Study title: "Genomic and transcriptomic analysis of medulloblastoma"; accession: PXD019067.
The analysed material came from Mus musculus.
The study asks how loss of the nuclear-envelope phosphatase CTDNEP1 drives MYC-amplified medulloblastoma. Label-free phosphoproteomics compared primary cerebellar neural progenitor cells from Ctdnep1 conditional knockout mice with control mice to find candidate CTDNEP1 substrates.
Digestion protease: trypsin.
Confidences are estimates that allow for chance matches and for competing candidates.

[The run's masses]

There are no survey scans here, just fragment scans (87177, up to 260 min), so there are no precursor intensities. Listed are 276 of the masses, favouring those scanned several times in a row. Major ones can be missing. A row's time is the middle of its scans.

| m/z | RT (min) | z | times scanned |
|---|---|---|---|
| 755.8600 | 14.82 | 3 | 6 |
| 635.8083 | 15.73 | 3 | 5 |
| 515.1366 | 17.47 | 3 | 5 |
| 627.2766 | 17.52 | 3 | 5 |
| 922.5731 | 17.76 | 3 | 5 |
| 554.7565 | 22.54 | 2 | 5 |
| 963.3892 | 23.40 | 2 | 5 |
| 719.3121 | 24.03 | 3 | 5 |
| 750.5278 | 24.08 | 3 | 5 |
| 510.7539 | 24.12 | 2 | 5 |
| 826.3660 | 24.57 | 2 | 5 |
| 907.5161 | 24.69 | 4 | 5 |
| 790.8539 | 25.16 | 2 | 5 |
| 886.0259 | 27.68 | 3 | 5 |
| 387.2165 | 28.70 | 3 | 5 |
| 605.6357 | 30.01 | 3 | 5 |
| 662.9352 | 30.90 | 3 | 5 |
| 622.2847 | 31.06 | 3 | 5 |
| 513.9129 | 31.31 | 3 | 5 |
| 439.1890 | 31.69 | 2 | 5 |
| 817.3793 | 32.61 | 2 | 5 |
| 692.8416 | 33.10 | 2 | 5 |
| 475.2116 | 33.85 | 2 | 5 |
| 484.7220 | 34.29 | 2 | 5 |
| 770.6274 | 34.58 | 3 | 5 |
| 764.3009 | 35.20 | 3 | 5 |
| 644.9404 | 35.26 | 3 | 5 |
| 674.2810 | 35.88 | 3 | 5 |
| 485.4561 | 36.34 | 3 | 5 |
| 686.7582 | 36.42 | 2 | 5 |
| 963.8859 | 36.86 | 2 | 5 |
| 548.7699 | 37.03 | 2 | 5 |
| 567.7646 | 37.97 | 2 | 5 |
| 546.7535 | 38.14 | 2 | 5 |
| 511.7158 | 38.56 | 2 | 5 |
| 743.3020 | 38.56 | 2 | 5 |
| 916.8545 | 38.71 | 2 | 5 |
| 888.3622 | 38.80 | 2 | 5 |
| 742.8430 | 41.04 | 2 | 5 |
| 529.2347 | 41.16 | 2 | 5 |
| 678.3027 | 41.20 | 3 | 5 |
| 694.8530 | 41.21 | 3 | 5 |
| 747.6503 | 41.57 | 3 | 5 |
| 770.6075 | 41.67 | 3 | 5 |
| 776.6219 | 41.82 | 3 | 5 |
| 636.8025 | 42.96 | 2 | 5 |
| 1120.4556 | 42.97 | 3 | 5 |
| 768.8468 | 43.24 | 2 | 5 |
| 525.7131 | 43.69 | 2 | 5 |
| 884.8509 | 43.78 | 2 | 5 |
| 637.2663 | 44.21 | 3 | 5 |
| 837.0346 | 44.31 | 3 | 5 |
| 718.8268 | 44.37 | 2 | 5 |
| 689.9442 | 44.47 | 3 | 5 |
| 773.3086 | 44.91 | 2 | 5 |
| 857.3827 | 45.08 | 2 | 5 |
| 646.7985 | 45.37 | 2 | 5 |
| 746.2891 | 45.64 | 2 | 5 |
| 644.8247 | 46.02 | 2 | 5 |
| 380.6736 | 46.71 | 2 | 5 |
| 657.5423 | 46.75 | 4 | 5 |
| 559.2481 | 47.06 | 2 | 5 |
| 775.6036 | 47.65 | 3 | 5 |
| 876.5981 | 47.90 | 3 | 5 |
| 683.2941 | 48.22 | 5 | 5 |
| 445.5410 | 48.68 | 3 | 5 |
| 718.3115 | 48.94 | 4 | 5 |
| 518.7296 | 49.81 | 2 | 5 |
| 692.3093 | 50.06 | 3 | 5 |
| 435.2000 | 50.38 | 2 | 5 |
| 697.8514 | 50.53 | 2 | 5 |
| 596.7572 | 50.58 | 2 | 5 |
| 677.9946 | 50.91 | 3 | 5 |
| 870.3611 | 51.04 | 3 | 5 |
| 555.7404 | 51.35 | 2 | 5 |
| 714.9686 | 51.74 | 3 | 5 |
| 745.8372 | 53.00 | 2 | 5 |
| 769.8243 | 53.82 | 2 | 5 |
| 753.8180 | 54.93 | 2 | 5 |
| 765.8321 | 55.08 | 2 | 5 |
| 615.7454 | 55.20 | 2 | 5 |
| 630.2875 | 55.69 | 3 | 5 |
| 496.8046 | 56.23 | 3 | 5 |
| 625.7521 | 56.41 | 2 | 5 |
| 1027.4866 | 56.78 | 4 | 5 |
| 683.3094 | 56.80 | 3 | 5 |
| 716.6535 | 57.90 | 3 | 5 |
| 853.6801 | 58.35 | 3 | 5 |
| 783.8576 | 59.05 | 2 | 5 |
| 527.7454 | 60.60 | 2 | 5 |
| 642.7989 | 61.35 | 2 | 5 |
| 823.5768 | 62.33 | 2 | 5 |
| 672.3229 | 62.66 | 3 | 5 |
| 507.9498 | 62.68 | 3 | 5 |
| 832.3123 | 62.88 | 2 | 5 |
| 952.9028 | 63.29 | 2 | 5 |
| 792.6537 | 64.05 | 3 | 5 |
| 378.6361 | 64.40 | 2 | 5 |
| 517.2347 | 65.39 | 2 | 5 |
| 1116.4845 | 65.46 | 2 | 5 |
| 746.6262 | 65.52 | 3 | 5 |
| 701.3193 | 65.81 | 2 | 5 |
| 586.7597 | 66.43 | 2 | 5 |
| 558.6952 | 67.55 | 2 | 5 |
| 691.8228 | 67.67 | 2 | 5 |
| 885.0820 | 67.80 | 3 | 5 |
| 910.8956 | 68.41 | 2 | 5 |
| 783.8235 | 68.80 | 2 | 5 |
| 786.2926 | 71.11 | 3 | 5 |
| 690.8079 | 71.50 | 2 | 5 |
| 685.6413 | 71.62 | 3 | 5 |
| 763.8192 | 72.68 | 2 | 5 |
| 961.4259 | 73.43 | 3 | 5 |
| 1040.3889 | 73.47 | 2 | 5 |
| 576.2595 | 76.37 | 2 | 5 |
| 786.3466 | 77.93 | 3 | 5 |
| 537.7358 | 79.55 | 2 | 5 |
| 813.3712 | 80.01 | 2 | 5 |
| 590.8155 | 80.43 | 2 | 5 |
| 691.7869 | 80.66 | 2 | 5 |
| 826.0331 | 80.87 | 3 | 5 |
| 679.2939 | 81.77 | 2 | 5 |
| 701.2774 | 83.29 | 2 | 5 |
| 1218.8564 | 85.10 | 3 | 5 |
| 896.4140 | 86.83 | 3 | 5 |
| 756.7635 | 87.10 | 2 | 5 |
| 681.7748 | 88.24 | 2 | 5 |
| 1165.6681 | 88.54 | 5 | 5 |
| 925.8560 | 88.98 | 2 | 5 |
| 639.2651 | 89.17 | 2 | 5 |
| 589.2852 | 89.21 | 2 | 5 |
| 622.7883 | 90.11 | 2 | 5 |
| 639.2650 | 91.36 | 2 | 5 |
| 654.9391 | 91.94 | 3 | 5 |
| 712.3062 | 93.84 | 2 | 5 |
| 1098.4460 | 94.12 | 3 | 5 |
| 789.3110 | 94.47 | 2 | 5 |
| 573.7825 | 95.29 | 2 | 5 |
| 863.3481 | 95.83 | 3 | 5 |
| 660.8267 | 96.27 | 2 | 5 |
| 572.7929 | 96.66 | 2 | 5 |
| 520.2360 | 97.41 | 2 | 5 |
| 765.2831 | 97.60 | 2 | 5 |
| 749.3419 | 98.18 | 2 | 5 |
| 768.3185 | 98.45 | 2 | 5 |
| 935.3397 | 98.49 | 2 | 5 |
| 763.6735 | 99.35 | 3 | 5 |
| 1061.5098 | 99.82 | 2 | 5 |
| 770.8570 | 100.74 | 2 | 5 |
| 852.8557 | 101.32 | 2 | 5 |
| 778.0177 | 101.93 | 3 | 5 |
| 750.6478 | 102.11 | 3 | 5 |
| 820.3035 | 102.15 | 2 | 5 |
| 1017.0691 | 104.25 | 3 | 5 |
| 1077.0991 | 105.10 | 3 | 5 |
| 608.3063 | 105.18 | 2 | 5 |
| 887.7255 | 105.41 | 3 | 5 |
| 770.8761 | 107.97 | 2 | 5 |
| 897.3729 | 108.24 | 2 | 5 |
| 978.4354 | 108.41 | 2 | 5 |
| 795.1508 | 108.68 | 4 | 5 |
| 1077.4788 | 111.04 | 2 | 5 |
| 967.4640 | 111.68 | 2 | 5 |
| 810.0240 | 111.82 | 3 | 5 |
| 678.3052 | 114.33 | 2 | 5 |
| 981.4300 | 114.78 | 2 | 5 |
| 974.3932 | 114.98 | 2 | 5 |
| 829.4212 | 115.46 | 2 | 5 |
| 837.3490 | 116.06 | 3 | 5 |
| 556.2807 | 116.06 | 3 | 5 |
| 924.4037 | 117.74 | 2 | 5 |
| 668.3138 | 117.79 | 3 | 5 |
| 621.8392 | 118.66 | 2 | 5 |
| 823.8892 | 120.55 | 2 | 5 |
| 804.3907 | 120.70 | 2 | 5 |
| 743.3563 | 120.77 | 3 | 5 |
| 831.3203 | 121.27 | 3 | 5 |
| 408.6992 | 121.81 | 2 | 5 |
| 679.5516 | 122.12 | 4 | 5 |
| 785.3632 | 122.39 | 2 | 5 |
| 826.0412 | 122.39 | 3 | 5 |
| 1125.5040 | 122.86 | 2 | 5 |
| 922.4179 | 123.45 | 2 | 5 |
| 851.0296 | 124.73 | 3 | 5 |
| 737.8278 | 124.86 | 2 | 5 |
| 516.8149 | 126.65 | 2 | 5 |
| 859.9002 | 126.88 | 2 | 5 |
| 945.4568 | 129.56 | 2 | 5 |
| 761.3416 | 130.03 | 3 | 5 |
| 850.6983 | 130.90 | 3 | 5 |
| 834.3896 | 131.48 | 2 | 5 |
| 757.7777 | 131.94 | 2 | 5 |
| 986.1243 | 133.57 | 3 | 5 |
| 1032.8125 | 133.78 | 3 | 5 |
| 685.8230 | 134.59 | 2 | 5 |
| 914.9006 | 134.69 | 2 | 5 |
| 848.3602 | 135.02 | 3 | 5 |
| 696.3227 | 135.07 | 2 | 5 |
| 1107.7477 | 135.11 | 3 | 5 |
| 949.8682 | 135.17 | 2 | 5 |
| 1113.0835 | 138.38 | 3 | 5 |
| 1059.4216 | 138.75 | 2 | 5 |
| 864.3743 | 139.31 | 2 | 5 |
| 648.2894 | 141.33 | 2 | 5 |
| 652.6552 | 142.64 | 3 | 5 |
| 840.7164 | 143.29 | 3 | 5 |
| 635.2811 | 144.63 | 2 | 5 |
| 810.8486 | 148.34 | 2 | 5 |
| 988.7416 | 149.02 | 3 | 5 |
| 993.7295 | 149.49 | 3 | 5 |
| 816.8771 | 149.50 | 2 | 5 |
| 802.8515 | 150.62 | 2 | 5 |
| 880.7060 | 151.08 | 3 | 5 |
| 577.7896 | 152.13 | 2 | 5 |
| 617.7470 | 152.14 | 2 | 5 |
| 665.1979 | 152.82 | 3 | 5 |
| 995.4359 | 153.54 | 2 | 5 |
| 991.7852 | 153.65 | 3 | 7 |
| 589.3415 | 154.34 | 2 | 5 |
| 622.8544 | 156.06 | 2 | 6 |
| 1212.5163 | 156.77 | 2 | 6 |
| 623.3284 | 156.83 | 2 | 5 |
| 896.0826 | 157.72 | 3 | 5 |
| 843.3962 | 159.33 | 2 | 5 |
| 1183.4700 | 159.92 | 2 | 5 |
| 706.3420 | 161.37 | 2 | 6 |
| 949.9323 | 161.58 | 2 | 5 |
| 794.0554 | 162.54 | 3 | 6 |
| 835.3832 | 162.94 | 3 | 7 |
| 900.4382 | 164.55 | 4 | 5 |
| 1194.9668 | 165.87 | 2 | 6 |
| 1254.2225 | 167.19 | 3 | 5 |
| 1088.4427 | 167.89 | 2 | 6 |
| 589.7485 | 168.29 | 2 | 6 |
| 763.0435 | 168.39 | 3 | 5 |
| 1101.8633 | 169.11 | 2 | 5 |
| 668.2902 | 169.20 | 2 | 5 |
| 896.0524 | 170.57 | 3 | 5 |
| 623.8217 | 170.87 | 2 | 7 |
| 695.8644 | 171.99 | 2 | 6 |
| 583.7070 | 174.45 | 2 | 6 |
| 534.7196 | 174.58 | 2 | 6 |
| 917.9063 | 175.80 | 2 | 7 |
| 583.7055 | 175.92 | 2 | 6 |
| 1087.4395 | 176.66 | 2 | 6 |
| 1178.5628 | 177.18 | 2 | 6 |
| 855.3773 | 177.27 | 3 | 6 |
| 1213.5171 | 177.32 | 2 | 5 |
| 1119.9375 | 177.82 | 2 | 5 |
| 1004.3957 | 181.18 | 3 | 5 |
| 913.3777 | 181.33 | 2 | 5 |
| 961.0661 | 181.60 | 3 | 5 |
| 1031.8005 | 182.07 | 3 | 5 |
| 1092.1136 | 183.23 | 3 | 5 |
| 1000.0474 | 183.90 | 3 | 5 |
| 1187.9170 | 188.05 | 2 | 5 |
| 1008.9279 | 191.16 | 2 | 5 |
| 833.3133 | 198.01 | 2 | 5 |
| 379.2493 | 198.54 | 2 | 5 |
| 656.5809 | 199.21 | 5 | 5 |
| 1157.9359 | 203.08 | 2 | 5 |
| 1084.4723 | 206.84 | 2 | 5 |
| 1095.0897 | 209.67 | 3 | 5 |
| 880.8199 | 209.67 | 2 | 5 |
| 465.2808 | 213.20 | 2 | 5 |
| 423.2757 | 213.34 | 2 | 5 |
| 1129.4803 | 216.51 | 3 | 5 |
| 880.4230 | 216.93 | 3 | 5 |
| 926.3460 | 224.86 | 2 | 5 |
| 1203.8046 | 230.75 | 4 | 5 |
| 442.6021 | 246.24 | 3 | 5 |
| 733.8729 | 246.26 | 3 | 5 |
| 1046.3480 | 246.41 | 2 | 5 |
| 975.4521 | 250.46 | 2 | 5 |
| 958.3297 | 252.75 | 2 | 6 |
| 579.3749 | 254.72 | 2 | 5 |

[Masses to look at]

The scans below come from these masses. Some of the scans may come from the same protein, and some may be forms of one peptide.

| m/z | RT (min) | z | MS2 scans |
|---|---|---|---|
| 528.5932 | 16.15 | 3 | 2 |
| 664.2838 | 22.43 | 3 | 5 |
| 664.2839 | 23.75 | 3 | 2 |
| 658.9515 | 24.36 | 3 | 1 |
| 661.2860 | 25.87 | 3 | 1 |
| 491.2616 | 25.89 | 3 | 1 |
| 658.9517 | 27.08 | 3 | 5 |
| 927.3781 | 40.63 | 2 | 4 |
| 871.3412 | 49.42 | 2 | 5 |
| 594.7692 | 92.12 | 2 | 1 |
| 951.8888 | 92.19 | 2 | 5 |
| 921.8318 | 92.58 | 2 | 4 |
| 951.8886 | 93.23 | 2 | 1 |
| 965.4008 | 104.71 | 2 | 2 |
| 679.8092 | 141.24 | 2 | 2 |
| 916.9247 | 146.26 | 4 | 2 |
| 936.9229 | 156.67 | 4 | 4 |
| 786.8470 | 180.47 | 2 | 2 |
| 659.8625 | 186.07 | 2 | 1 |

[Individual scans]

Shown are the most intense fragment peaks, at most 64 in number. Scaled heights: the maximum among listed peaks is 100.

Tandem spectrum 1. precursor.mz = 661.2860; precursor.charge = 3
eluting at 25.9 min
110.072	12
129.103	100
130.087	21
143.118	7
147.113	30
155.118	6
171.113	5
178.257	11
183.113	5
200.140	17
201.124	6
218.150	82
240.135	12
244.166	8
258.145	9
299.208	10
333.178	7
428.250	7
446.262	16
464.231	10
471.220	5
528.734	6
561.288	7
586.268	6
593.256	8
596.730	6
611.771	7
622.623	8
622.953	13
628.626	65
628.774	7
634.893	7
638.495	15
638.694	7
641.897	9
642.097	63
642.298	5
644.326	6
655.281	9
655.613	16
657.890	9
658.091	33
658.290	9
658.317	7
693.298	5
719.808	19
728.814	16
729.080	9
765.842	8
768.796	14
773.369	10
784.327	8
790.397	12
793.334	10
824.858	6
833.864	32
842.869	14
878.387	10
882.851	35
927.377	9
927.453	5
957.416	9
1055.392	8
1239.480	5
Ranking: {"KAVES[+79.9663]TDEDHQTDLDAK": "60%", "KAVEST[+79.9663]DEDHQTDLDAK": "40%"}
The site of the modification is ambiguous.
Annotation, assuming the first: Imm-H (110.072) | y_1-H2O (129.103) | y_1-NH3 (130.087) | int. AV-CO (143.118) | y_1 (147.113) | int. AV (171.113) | b_2-NH3 (183.113) | b_2 (200.140) | y_2-NH3 (201.124) | y_2 (218.150) | b_3 (299.208) | y_3 (333.178) | b_4 (428.250) | y_4 (446.262) | y_8++ (464.231) | y_5 (561.288) | y_10++ (586.268) | b_10++ (596.730) | b_11-H3PO4++ (611.771) | precursor-H3PO4+++ (628.626) | y_6-H2O (644.326) | precursor-H2O+++ (655.281) | precursor-NH3+++ (655.613) | b_13-H3PO4++ (719.808) | y_13-H3PO4++ (728.814) | b_13++ (768.796) | y_7-NH3 (773.369) | y_7 (790.397) | y_14-H3PO4++ (793.334) | b_15-H3PO4++ (833.864) | y_15-H3PO4++ (842.869) | y_16-H3PO4++ (878.387) | b_15++ (882.851) | y_16++ (927.377) | y_8 (927.453) | b_9-H3PO4 (957.416) | b_9 (1055.392)

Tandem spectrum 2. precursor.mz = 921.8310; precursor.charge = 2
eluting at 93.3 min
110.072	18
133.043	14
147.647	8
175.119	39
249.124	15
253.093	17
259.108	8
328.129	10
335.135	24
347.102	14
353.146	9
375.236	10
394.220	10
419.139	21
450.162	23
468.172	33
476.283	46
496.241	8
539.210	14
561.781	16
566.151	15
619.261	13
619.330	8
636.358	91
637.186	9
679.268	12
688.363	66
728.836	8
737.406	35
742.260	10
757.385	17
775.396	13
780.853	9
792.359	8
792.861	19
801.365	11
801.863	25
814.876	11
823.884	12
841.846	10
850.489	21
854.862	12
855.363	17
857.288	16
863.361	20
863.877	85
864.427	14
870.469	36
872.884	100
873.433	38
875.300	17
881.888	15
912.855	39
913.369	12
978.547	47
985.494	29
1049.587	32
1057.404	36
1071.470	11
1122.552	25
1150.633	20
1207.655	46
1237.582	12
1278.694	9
Ranking: {"M[+15.9949]GLEES[+79.9663]S[+79.9663]EGEAEGSVR": "20%", "M[+15.9949]GLEES[+79.9663]SEGEAEGS[+79.9663]VR": "20%", "M[+15.9949]GLEESS[+79.9663]EGEAEGS[+79.9663]VR": "15%"}
The site of the modification is ambiguous.
Annotation, assuming the first: y_1 (175.119)

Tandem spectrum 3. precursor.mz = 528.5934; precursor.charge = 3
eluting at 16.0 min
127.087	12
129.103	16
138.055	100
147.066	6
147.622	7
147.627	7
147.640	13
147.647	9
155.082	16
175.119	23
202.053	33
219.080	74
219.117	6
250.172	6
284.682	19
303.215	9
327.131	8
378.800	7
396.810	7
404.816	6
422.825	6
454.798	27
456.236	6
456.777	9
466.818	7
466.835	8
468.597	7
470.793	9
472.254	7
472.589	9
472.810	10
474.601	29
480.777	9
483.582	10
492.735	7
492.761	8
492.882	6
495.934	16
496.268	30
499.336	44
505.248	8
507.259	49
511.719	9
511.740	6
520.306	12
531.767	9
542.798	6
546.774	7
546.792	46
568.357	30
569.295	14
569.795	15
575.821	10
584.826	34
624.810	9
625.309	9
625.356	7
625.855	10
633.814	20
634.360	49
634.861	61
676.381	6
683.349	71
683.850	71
Ranking: {"AM[+15.9949]VESQQKS[+79.9663]PVKR": "99%"}
Annotation: b_2-CH4SO (155.082) | y_1 (175.119) | b_2 (219.080) | y_4++ (250.172) | y_5-H3PO4++ (284.682) | y_2 (303.215) | int. SQQK (472.254) | precursor-H3PO4+++ (495.934) | y_4 (499.336) | precursor-CH4SO+++ (507.259) | y_9-H3PO4++ (520.306) | y_5-H3PO4 (568.357) | y_9++ (569.295) | y_9++ 13C (569.795) | y_10-H3PO4++ (584.826) | y_10-H2O++ (624.810) | y_10-H2O++ 13C (625.309) | y_10++ (633.814) | y_11-H3PO4++ (634.360) | y_11-H3PO4++ 13C (634.861) | y_11++ (683.349) | y_11++ 13C (683.850)

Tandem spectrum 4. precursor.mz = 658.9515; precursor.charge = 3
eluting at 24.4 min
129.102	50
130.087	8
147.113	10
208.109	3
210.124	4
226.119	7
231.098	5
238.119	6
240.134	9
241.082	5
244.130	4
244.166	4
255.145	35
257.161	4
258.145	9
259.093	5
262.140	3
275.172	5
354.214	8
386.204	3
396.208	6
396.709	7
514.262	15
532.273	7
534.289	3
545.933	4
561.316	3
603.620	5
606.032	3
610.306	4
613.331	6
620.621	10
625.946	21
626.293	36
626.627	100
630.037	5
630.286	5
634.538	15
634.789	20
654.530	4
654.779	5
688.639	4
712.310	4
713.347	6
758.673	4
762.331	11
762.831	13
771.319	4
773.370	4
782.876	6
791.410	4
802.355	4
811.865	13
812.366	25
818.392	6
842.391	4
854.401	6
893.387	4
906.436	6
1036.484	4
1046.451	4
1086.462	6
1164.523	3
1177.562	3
Ranking: {"S[+79.9663]GKVTEEEEDMKQEQK": "99%"}
Annotation: y_1-H2O (129.102) | y_1-NH3 (130.087) | y_1 (147.113) | b_3-H3PO4 (255.145) | y_2-H2O (257.161) | y_2-NH3 (258.145) | y_2 (275.172) | b_4-H3PO4 (354.214) | y_3-H2O (386.204) | y_6++ (396.208) | y_4-H2O (514.262) | y_4 (532.273) | precursor-H3PO4+++ (626.293) | b_7-H3PO4 (713.347) | y_12++ (762.331) | y_12++ 13C (762.831) | y_6 (791.410) | y_13++ (811.865) | y_13++ 13C (812.366) | b_8-H3PO4 (842.391) | y_7 (906.436) | b_10-H3PO4 (1086.462) | y_9 (1164.523)

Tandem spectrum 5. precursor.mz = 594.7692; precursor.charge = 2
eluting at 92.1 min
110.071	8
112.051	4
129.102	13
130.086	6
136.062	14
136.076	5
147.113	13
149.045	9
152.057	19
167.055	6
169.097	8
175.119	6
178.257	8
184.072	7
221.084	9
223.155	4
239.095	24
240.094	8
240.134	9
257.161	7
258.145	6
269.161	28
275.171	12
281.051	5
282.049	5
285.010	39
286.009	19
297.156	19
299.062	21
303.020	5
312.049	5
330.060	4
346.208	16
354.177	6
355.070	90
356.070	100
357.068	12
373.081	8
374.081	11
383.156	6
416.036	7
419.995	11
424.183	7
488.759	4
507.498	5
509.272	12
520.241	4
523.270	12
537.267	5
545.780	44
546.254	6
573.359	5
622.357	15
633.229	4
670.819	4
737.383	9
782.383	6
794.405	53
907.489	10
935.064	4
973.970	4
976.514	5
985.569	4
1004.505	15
Ranking: {"NS[+79.9663]LGDLYAQK": "99%"}
Annotation: y_1-H2O (129.102) | y_1-NH3 (130.086) | Imm-Y (136.076) | y_1 (147.113) | b_2-H3PO4 (184.072) | y_2-H2O (257.161) | y_2-NH3 (258.145) | y_2 (275.171) | b_2 (282.049) | b_3-H3PO4 (297.156) | y_3 (346.208) | b_4-H3PO4 (354.177) | y_9-H3PO4++ (488.759) | y_4 (509.272) | precursor-H3PO4++ (545.780) | y_5 (622.357) | y_6 (737.383) | y_7 (794.405) | y_8 (907.489) | y_9-H3PO4 (976.514)

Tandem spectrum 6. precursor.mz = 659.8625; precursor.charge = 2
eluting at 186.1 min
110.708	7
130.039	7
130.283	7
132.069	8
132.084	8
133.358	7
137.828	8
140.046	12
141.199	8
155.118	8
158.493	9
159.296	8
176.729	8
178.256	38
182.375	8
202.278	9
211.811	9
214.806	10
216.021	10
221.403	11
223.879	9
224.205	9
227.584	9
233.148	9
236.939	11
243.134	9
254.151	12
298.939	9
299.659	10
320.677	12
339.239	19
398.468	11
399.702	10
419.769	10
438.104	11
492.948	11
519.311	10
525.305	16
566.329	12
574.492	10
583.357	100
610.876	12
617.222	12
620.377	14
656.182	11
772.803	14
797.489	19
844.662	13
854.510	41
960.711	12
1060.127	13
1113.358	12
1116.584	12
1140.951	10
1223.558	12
Ranking: {"ALS[+79.9663]LGTIPPLTR": "90%"}
Annotation: b_3-H3PO4 (254.151) | b_6-H3PO4 (525.305) | y_5-NH3 (566.329) | y_5 (583.357) | precursor-H3PO4++ (610.876) | y_7 (797.489) | y_8 (854.510) | y_10-H2O (1116.584)

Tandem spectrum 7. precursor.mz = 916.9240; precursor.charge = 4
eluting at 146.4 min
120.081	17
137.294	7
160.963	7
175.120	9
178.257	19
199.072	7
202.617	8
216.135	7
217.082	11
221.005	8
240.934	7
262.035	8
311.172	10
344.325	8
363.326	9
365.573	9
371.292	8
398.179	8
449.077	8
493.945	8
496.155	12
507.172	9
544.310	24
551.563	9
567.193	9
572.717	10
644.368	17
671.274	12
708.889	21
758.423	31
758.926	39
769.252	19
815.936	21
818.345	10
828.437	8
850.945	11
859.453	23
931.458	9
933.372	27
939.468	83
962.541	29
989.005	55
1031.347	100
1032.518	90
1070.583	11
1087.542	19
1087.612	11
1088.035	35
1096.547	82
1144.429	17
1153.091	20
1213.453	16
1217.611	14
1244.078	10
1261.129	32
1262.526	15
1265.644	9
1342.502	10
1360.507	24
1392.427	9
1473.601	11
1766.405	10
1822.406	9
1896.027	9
Ranking: {"RGS[+79.9663]DASDFDISEIQSVC[+57.0215]SDVETVPQTHRPVPR": "98%"}
Annotation: Imm-F (120.081) | y_1 (175.120) | int. SE-H2O (199.072) | int. SE (217.082) | b_4-H3PO4 (398.179) | b_4 (496.155) | b_9-H2O++ (507.172) | y_9++ (544.310) | b_5 (567.193) | b_10++ (572.717) | y_11++ (644.368) | b_7-H3PO4 (671.274) | y_12++ (708.889) | y_13++ (758.423) | y_13++ 13C (758.926) | b_7 (769.252) | y_14++ (815.936) | b_8-H3PO4 (818.345) | y_15-NH3++ (850.945) | y_15++ (859.453) | b_9-H3PO4 (933.372) | y_16++ (939.468) | y_17++ (989.005) | b_9 (1031.347) | y_18++ (1032.518) | y_9-NH3 (1070.583) | y_19-H2O++ (1087.542) | y_9 (1087.612) | y_19-NH3++ (1088.035) | y_19++ (1096.547) | b_10 (1144.429) | y_20++ (1153.091) | b_11-H2O (1213.453) | y_21++ (1217.611) | y_22++ (1261.129) | b_12-H3PO4 (1262.526) | b_12-H2O (1342.502) | b_12 (1360.507) | b_13 (1473.601)

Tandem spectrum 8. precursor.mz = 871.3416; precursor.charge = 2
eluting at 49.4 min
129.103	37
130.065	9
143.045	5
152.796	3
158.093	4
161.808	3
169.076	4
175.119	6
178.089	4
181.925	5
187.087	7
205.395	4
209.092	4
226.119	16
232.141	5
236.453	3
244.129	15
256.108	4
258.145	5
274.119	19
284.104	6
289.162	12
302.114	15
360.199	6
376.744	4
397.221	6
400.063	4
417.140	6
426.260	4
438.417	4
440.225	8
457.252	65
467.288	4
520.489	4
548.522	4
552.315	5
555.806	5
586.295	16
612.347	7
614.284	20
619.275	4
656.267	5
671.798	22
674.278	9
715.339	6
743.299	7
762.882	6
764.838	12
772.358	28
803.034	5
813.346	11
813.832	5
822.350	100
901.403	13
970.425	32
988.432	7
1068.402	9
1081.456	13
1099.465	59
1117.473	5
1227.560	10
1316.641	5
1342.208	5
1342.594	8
Ranking: {"DWDKES[+79.9663]EGEEPAGGR": "99%"}
Annotation: y_1-NH3 (158.093) | y_1 (175.119) | int. PAG (226.119) | y_2 (232.141) | int. DK (244.129) | int. KE (258.145) | a_2 (274.119) | b_2-H2O (284.104) | y_3 (289.162) | b_2 (302.114) | y_4 (360.199) | b_3 (417.140) | y_5-NH3 (440.225) | y_5 (457.252) | y_6 (586.295) | y_12-H3PO4++ (614.284) | b_5-H2O (656.267) | y_13-H3PO4++ (671.798) | b_5 (674.278) | y_7 (715.339) | b_6-H3PO4 (743.299) | y_14-H3PO4++ (764.838) | y_8 (772.358) | y_14++ (813.832) | precursor-H3PO4++ (822.350) | y_9 (901.403) | y_10-H3PO4 (970.425) | y_10 (1068.402) | y_11-H3PO4 (1099.465) | y_12-H3PO4 (1227.560) | y_13-H3PO4 (1342.594)

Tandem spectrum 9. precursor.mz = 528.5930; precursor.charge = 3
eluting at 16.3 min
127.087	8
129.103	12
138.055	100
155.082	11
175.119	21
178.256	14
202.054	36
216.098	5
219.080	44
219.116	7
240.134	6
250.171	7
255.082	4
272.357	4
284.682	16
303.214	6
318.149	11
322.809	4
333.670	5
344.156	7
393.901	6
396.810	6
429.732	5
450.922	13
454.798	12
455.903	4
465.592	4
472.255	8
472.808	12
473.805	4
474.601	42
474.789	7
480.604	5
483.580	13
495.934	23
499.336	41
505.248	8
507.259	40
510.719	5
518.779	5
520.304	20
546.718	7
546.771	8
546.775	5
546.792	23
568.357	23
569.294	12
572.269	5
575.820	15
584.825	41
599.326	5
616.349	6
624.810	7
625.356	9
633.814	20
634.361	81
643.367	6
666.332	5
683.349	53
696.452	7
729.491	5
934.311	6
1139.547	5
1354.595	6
The same precursor as scan 3 and at about the same time. Recurring here: scan 3's b_2, y_1, y_2, y_4, y_4++, y_9++, y_10++ and y_11++.
Ranking: {"AM[+15.9949]VESQQKS[+79.9663]PVKR": "99%"}
Annotation: b_2-CH4SO (155.082) | y_1 (175.119) | int. SQ (216.098) | b_2 (219.080) | y_4++ (250.171) | y_5-H3PO4++ (284.682) | y_2 (303.214) | b_3 (318.149) | y_5++ (333.670) | int. SQQ (344.156) | y_11+++ (455.903) | int. SQQK (472.255) | precursor-H3PO4+++ (495.934) | y_4 (499.336) | precursor-CH4SO+++ (507.259) | y_9-H3PO4++ (520.304) | y_5-H3PO4 (568.357) | y_9++ (569.294) | y_10-H3PO4++ (584.825) | y_10-H2O++ (624.810) | y_10++ (633.814) | y_11-H3PO4++ (634.361) | y_5 (666.332) | y_11++ (683.349) | y_6-H3PO4 (696.452)

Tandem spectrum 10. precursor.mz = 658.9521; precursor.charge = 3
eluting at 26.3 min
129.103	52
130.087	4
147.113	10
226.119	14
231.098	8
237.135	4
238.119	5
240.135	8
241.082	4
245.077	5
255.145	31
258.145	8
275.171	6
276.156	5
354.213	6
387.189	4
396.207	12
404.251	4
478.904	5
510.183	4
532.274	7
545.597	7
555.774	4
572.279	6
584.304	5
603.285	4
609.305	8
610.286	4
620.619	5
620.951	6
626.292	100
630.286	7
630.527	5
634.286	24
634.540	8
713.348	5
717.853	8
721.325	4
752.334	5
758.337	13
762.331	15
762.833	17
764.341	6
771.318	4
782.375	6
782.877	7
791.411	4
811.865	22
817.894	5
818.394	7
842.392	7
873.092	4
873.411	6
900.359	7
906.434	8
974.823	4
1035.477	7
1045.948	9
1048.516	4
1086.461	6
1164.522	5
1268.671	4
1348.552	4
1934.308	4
Same precursor as scan 4, but 2 min later. Recurring here: scan 4's y_2, y_4, y_6, y_6++, y_7, y_9, y_12++ and y_13++.
Ranking: {"S[+79.9663]GKVTEEEEDMKQEQK": "99%"}
Annotation: y_1-H2O (129.103) | y_1-NH3 (130.087) | y_1 (147.113) | int. TE (231.098) | int. ED (245.077) | b_3-H3PO4 (255.145) | y_2-NH3 (258.145) | y_2 (275.171) | b_4-H3PO4 (354.213) | y_3-NH3 (387.189) | y_6++ (396.207) | y_4 (532.274) | b_6-H3PO4 (584.304) | y_15+++ (603.285) | precursor-H3PO4+++ (626.292) | b_7-H3PO4 (713.348) | y_12++ (762.331) | y_12++ 13C (762.833) | y_6 (791.411) | y_13++ (811.865) | b_8-H3PO4 (842.392) | y_7 (906.434) | y_8 (1035.477) | b_10-H3PO4 (1086.461) | y_9 (1164.522)

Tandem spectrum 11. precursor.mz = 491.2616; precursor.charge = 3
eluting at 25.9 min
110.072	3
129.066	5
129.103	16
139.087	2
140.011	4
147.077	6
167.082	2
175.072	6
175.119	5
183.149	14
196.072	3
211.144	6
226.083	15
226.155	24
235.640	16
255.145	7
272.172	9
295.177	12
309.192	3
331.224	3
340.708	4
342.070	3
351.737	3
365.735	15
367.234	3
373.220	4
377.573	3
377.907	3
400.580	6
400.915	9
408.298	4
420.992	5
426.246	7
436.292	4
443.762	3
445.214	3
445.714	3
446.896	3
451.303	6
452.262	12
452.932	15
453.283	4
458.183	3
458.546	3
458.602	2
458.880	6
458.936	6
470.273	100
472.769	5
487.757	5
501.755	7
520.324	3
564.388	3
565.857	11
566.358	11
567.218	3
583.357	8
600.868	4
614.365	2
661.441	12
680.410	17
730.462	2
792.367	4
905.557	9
Ranking: {"SSS[+79.9663]PKPKPLPTPR": "95%"}
Annotation: a_2 (147.077) | b_2 (175.072) | y_1 (175.119) | int. PL-CO (183.149) | int. PL (211.144) | int. PK (226.155) | y_4++ (235.640) | y_2-NH3 (255.145) | y_2 (272.172) | y_6++ (340.708) | b_3 (342.070) | y_3 (373.220) | y_10+++ (377.573) | y_10+++ 13C (377.907) | int. PKPL (436.292) | b_8++ (445.214) | int. PKPK (451.303) | y_4-H2O (452.262) | y_8++ (453.283) | precursor-H3PO4+++ (458.602) | y_4 (470.273) | b_9++ (501.755) | y_10++ (565.857) | y_10++ 13C (566.358) | b_5 (567.218) | y_5 (583.357) | int. PKPKPL (661.441) | y_6 (680.410) | b_7 (792.367) | y_8 (905.557)

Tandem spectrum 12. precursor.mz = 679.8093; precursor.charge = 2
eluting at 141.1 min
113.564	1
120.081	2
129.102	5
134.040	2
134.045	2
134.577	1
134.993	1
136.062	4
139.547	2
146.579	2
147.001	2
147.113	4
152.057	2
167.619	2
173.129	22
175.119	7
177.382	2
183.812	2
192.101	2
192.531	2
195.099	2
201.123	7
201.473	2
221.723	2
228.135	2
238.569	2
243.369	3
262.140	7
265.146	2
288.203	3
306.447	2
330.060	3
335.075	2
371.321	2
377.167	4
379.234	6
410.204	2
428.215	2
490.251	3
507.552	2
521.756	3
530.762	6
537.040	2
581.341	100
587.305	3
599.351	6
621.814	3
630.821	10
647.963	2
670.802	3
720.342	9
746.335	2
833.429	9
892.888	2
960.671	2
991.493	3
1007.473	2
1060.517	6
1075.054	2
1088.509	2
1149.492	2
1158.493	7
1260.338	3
Ranking: {"SLS[+79.9663]GTLTELDDK": "98%"}
Annotation: y_1-H2O (129.102) | y_1 (147.113) | a_2 (173.129) | b_2 (201.123) | y_2 (262.140) | y_3 (377.167) | b_5-H3PO4 (428.215) | y_4 (490.251) | y_10-H3PO4++ (530.762) | y_11-H3PO4++ (587.305) | precursor-H3PO4++ (630.821) | precursor-H2O++ (670.802) | y_6 (720.342) | y_7 (833.429) | y_9 (991.493) | y_10-H3PO4 (1060.517) | y_10 (1158.493)

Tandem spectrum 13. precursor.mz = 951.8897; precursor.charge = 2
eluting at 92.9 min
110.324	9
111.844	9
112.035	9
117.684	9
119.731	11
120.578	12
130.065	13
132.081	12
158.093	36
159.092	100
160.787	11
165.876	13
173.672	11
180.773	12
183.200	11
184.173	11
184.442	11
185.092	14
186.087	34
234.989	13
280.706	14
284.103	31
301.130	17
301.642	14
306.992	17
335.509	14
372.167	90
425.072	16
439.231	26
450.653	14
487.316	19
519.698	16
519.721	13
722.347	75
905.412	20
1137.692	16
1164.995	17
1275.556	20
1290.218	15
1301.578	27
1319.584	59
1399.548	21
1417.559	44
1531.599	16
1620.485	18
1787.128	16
Ranking: {"NAWNPSGEGTS[+79.9663]PGETYR": "75%", "NAWNPSGEGT[+79.9663]SPGETYR": "10%"}
The site of the modification is ambiguous.
Annotation, assuming the first: a_2 (158.093) | Imm-W (159.092) | int. PS (185.092) | b_2 (186.087) | int. WN (301.130) | b_3 (372.167) | y_3 (439.231) | y_6 (722.347) | y_13-H3PO4 (1319.584) | y_13-H2O (1399.548) | y_13 (1417.559) | y_14 (1531.599)

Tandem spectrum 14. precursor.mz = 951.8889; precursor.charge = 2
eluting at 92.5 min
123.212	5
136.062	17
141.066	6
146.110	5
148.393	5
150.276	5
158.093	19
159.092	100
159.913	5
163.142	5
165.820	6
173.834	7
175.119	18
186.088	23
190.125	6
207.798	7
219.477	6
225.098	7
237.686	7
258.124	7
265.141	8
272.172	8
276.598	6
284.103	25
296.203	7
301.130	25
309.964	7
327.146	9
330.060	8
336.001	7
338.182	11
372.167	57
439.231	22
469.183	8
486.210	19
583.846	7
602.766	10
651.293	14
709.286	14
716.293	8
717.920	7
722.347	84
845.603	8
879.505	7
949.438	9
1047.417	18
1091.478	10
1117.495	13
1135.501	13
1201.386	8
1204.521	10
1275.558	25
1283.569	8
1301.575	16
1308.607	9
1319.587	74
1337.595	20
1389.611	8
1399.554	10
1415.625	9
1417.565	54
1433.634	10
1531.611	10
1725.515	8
Ranking: {"NAWNPSGEGTS[+79.9663]PGETYR": "95%", "NAWNPSGEGT[+79.9663]SPGETYR": "5%"}
The site of the modification is ambiguous.
Annotation, assuming the first: a_2 (158.093) | Imm-W (159.092) | y_1 (175.119) | b_2 (186.088) | int. AW (258.124) | int. WN (301.130) | y_2 (338.182) | b_3 (372.167) | y_3 (439.231) | b_4-NH3 (469.183) | b_4 (486.210) | y_13++ (709.286) | y_6 (722.347) | y_9-H3PO4 (949.438) | y_9 (1047.417) | y_11-H3PO4 (1135.501) | y_13-H3PO4 (1319.587) | y_13-H2O (1399.554) | y_13 (1417.565) | y_14-H3PO4 (1433.634) | y_14 (1531.611)

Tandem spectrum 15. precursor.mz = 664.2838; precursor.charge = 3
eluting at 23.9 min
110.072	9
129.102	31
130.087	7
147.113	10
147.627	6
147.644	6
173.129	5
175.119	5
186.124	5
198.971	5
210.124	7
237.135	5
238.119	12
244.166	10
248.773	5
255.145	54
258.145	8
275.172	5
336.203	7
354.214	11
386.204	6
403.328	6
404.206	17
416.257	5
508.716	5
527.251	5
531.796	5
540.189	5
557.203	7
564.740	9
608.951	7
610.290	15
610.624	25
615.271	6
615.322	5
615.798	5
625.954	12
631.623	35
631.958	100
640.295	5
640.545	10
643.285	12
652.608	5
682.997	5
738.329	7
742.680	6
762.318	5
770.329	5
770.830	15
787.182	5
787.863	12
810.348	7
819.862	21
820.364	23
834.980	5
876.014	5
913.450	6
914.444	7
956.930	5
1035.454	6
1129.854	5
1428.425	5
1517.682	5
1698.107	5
Compared with scan 10, this peptide measures about 16.00 Da heavier. Recurring here: that scan's y_1 and y_2. Moved by the same mass, divided by the ion's charge: scan 10's y_6++ to 404.206, y_12++ to 770.329, y_13++ to 819.862.
Ranking: {"S[+79.9663]GKVTEEEEDM[+15.9949]KQEQK": "90%"}
Annotation: y_1-H2O (129.102) | y_1-NH3 (130.087) | y_1 (147.113) | b_3-H3PO4 (255.145) | y_2-NH3 (258.145) | y_2 (275.172) | b_4-H3PO4 (354.214) | y_3-H2O (386.204) | y_6++ (404.206) | precursor-H3PO4+++ (631.623) | y_12-CH4SO++ (738.329) | y_12++ (770.329) | y_13-CH4SO++ (787.863) | y_13++ (819.862) | y_13++ 13C (820.364)

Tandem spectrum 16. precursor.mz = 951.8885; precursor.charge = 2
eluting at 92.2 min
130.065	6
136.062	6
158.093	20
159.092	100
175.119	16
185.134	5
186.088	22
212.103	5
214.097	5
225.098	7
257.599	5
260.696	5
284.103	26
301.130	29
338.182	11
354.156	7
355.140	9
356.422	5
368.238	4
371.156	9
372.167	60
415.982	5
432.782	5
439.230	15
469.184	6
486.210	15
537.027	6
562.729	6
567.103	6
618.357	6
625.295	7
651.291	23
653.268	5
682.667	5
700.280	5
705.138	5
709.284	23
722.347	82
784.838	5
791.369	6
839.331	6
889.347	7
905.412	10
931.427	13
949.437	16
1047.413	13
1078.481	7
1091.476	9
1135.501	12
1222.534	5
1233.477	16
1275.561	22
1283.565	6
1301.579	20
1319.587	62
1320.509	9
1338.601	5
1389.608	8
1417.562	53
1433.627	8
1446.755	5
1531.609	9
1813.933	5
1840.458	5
The same precursor as scan 14 and at about the same time. Recurring here: scan 14's y_1, y_2, y_3, y_6, y_9, y_13, y_13++ and y_14.
Ranking: {"NAWNPSGEGTS[+79.9663]PGETYR": "99%"}
Annotation: a_2 (158.093) | Imm-W (159.092) | y_1 (175.119) | b_2 (186.088) | int. NP (212.103) | int. WN (301.130) | y_2 (338.182) | b_3-H2O (354.156) | b_3-NH3 (355.140) | int. PSGE (371.156) | b_3 (372.167) | y_3 (439.230) | b_4-NH3 (469.184) | b_4 (486.210) | y_5 (625.295) | b_6-NH3 (653.268) | y_13-H2O++ (700.280) | y_13++ (709.284) | y_6 (722.347) | y_7-H3PO4 (791.369) | b_8-NH3 (839.331) | y_7 (889.347) | y_9-H3PO4 (949.437) | y_9 (1047.413) | y_10-H3PO4 (1078.481) | y_11-H3PO4 (1135.501) | y_12-H3PO4 (1222.534) | y_11 (1233.477) | y_13-H3PO4 (1319.587) | y_12 (1320.509) | y_13 (1417.562) | y_14-H3PO4 (1433.627) | y_14 (1531.609)

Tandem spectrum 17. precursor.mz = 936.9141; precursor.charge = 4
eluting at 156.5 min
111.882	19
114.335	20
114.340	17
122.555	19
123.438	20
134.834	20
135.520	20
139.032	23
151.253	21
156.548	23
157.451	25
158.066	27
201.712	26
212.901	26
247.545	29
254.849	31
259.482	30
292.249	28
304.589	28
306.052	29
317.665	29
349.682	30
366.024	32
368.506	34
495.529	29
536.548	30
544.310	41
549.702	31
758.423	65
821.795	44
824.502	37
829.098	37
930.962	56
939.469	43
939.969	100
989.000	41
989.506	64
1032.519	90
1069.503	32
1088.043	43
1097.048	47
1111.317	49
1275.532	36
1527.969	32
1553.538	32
Compared with scan 7, this peptide measures about 79.96 Da heavier. Recurring here: that scan's y_9++, y_13++, y_16++, y_17++ and y_18++. Shifted by that mass: that scan's b_9 to 1111.317.
Ranking: {"RGS[+79.9663]DAS[+79.9663]DFDISEIQSVC[+57.0215]SDVETVPQTHRPVPR": "55%"}
Annotation: y_9++ (544.310) | y_13++ (758.423) | y_16-NH3++ (930.962) | y_16++ (939.469) | y_17++ (989.000) | y_17++ 13C (989.506) | y_18++ (1032.519) | y_19-NH3++ (1088.043) | b_9 (1111.317)

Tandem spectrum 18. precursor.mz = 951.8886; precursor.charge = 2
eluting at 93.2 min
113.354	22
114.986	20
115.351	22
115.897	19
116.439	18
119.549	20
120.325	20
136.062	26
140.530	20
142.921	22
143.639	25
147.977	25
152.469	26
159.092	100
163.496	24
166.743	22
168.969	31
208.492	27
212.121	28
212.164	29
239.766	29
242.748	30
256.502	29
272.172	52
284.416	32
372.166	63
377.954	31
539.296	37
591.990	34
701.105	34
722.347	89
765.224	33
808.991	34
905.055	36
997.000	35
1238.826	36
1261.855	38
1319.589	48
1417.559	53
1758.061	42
Ranking: {"NAWNPSGEGTS[+79.9663]PGETYR": "45%", "NAWNPSGEGT[+79.9663]SPGETYR": "10%"}
The site of the modification is ambiguous.
Annotation, assuming the first: Imm-W (159.092) | b_3 (372.166) | y_6 (722.347) | y_13-H3PO4 (1319.589) | y_13 (1417.559)

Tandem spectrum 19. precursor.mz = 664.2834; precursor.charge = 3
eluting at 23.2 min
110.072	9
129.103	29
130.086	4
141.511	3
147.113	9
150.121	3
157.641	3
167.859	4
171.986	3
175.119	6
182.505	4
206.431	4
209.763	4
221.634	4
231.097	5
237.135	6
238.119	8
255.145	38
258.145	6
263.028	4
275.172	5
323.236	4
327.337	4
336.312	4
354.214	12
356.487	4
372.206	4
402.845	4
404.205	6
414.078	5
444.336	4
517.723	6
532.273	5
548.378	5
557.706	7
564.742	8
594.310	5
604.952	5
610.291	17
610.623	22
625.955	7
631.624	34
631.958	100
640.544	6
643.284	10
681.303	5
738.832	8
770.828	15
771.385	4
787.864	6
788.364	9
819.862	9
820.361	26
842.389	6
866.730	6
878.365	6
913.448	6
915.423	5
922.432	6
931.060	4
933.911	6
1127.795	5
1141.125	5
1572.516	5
Same precursor as scan 15. Recurring here: that scan's y_1, y_2, y_6++ and y_13++.
Ranking: {"S[+79.9663]GKVTEEEEDM[+15.9949]KQEQK": "99%"}
Annotation: y_1-H2O (129.103) | y_1-NH3 (130.086) | y_1 (147.113) | b_3-H3PO4 (255.145) | y_2-NH3 (258.145) | y_2 (275.172) | b_4-H3PO4 (354.214) | y_6-CH4SO++ (372.206) | y_6++ (404.205) | y_8-NH3++ (517.723) | y_4 (532.273) | precursor-H3PO4+++ (631.624) | b_12-H3PO4++ (681.303) | y_13-CH4SO++ (787.864) | y_13-CH4SO++ 13C (788.364) | y_13++ (819.862) | b_8-H3PO4 (842.389) | y_7 (922.432)

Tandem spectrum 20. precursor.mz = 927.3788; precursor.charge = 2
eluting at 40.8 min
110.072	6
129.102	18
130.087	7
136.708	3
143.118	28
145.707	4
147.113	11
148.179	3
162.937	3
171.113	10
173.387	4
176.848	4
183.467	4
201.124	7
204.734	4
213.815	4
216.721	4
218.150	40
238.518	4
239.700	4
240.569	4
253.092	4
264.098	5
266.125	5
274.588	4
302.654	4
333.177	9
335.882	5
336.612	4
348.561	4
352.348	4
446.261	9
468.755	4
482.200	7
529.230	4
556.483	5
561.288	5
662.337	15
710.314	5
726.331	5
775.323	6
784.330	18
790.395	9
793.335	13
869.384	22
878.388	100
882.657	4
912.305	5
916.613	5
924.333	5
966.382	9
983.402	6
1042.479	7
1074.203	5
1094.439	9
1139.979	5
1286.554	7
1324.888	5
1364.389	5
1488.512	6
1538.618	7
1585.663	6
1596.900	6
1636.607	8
Ranking: {"AVES[+79.9663]TDEDHQTDLDAK": "60%", "AVEST[+79.9663]DEDHQTDLDAK": "35%"}
The site of the modification is ambiguous.
Annotation, assuming the first: Imm-H (110.072) | y_1-H2O (129.102) | y_1-NH3 (130.087) | a_2 (143.118) | y_1 (147.113) | b_2 (171.113) | y_2-NH3 (201.124) | y_2 (218.150) | int. DH (253.092) | int. HQ (266.125) | y_3 (333.177) | y_4 (446.261) | int. DHQT (482.200) | y_5 (561.288) | y_6 (662.337) | y_7 (790.395) | y_14-H3PO4++ (793.335) | precursor-H3PO4++ (878.388) | b_9-H3PO4 (966.382) | y_9 (1042.479) | b_10-H3PO4 (1094.439) | y_11 (1286.554) | b_14-H3PO4 (1538.618) | y_14-H3PO4 (1585.663) | b_14 (1636.607)

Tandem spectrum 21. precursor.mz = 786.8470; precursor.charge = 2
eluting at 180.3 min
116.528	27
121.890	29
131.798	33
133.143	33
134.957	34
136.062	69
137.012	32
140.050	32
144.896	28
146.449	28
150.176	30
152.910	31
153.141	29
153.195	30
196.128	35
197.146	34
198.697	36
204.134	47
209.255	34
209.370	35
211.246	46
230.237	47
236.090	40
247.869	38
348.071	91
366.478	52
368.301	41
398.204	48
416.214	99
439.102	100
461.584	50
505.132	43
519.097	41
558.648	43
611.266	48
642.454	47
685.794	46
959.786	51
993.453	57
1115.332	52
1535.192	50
Ranking: {"S[+79.9663]LEGIFDDTVPDGK": "60%"}
Annotation: y_2 (204.134) | y_4-H2O (398.204) | y_4 (416.214) | y_9 (993.453)

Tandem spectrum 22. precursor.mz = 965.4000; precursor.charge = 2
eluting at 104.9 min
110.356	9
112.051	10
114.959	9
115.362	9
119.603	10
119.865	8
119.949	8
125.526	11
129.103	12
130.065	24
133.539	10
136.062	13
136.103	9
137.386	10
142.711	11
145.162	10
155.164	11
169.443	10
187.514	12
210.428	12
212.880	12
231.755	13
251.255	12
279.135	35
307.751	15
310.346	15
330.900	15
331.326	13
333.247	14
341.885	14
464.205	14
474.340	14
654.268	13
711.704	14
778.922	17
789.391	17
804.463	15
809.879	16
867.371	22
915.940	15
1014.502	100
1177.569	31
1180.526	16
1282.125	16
Ranking: {"S[+79.9663]WGNNNYPQQRPEPY": "55%"}
Annotation: y_2 (279.135) | y_6 (789.391) | y_8 (1014.502) | y_9 (1177.569)

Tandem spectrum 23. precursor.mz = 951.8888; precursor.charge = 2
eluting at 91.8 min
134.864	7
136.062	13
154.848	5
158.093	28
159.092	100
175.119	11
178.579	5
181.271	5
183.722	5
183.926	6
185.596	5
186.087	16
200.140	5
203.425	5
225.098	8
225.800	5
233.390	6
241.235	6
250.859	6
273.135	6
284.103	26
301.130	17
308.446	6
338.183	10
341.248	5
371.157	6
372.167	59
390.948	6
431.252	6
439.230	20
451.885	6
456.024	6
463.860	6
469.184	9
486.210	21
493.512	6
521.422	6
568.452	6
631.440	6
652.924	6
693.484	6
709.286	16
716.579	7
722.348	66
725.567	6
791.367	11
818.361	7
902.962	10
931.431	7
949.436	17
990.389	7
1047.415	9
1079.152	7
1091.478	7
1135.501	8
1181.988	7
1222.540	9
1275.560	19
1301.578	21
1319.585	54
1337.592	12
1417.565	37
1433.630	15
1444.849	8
Same precursor as scan 14. The peaks in common include that scan's b_4, y_1, y_2, y_3, y_6, y_9, y_13 and y_13++.
Ranking: {"NAWNPSGEGTS[+79.9663]PGETYR": "98%"}
Annotation: a_2 (158.093) | Imm-W (159.092) | y_1 (175.119) | b_2 (186.087) | int. WN-CO (273.135) | int. WN (301.130) | y_2 (338.183) | int. PSGE (371.157) | b_3 (372.167) | y_3 (439.230) | b_4-NH3 (469.184) | b_4 (486.210) | y_13++ (709.286) | y_6 (722.348) | y_7-H3PO4 (791.367) | y_9-H3PO4 (949.436) | y_8 (990.389) | y_9 (1047.415) | y_11-H3PO4 (1135.501) | y_12-H3PO4 (1222.540) | y_13-H3PO4 (1319.585) | y_13 (1417.565) | y_14-H3PO4 (1433.630)

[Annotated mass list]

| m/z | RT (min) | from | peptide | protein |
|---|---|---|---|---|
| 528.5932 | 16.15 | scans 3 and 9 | AM[+15.9949]VESQQKS[+79.9663]PVKR | Dst |
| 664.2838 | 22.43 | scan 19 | S[+79.9663]GKVTEEEEDM[+15.9949]KQEQK | Hirip3 |
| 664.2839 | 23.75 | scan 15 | S[+79.9663]GKVTEEEEDM[+15.9949]KQEQK | Hirip3 |
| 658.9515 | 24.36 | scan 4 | S[+79.9663]GKVTEEEEDMKQEQK | Hirip3 |
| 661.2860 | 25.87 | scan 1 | KAVES[+79.9663]TDEDHQTDLDAK (site uncertain) | Hirip3 |
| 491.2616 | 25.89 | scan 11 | SSS[+79.9663]PKPKPLPTPR | Mycbp2 |
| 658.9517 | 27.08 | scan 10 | S[+79.9663]GKVTEEEEDMKQEQK | Hirip3 |
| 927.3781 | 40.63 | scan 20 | AVES[+79.9663]TDEDHQTDLDAK (site uncertain) | Hirip3 |
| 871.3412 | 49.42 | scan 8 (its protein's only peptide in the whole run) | DWDKES[+79.9663]EGEEPAGGR | Rrp15 (rests on one peptide) |
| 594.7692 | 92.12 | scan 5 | NS[+79.9663]LGDLYAQK | Tiam1 |
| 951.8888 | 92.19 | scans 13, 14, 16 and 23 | NAWNPSGEGTS[+79.9663]PGETYR | Hirip3 |
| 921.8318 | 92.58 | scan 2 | M[+15.9949]GLEES[+79.9663]S[+79.9663]EGEAEGSVR (only a guess) | Hirip3, if the peptide is right |
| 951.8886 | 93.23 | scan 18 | NAWNPSGEGTS[+79.9663]PGETYR (only a guess) | Hirip3, if the peptide is right |
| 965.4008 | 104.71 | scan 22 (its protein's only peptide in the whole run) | S[+79.9663]WGNNNYPQQRPEPY (uncertain) | Ramac, if the peptide is right (rests on one peptide) |
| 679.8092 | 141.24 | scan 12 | SLS[+79.9663]GTLTELDDK | Dst |
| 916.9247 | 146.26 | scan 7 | RGS[+79.9663]DASDFDISEIQSVC[+57.0215]SDVETVPQTHRPVPR | Dst |
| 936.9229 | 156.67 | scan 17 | RGS[+79.9663]DAS[+79.9663]DFDISEIQSVC[+57.0215]SDVETVPQTHRPVPR (uncertain) | Dst, if the peptide is right |
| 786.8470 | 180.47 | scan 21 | S[+79.9663]LEGIFDDTVPDGK (uncertain) | Tiam1, if the peptide is right |
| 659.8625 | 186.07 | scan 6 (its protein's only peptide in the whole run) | ALS[+79.9663]LGTIPPLTR | Tmem201 (rests on one peptide) |

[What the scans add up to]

- Scans 1, 4, 10, 13, 14, 15, 16, 19, 20 and 23: 4 peptides of HIRA-interacting protein 3 (Hirip3, Q8BLH7). These scans cover residues 130-146, 163-178 and 554-570 of its 601 residues. Scans 2 and 18 may belong here too.
- Scans 3, 7, 9 and 12: 3 peptides of Dystonin (Dst, Q91ZU6). These scans cover residues 1373-1385, 4678-4689 and 7331-7362 of its 7393 residues. Scan 17 may belong here too.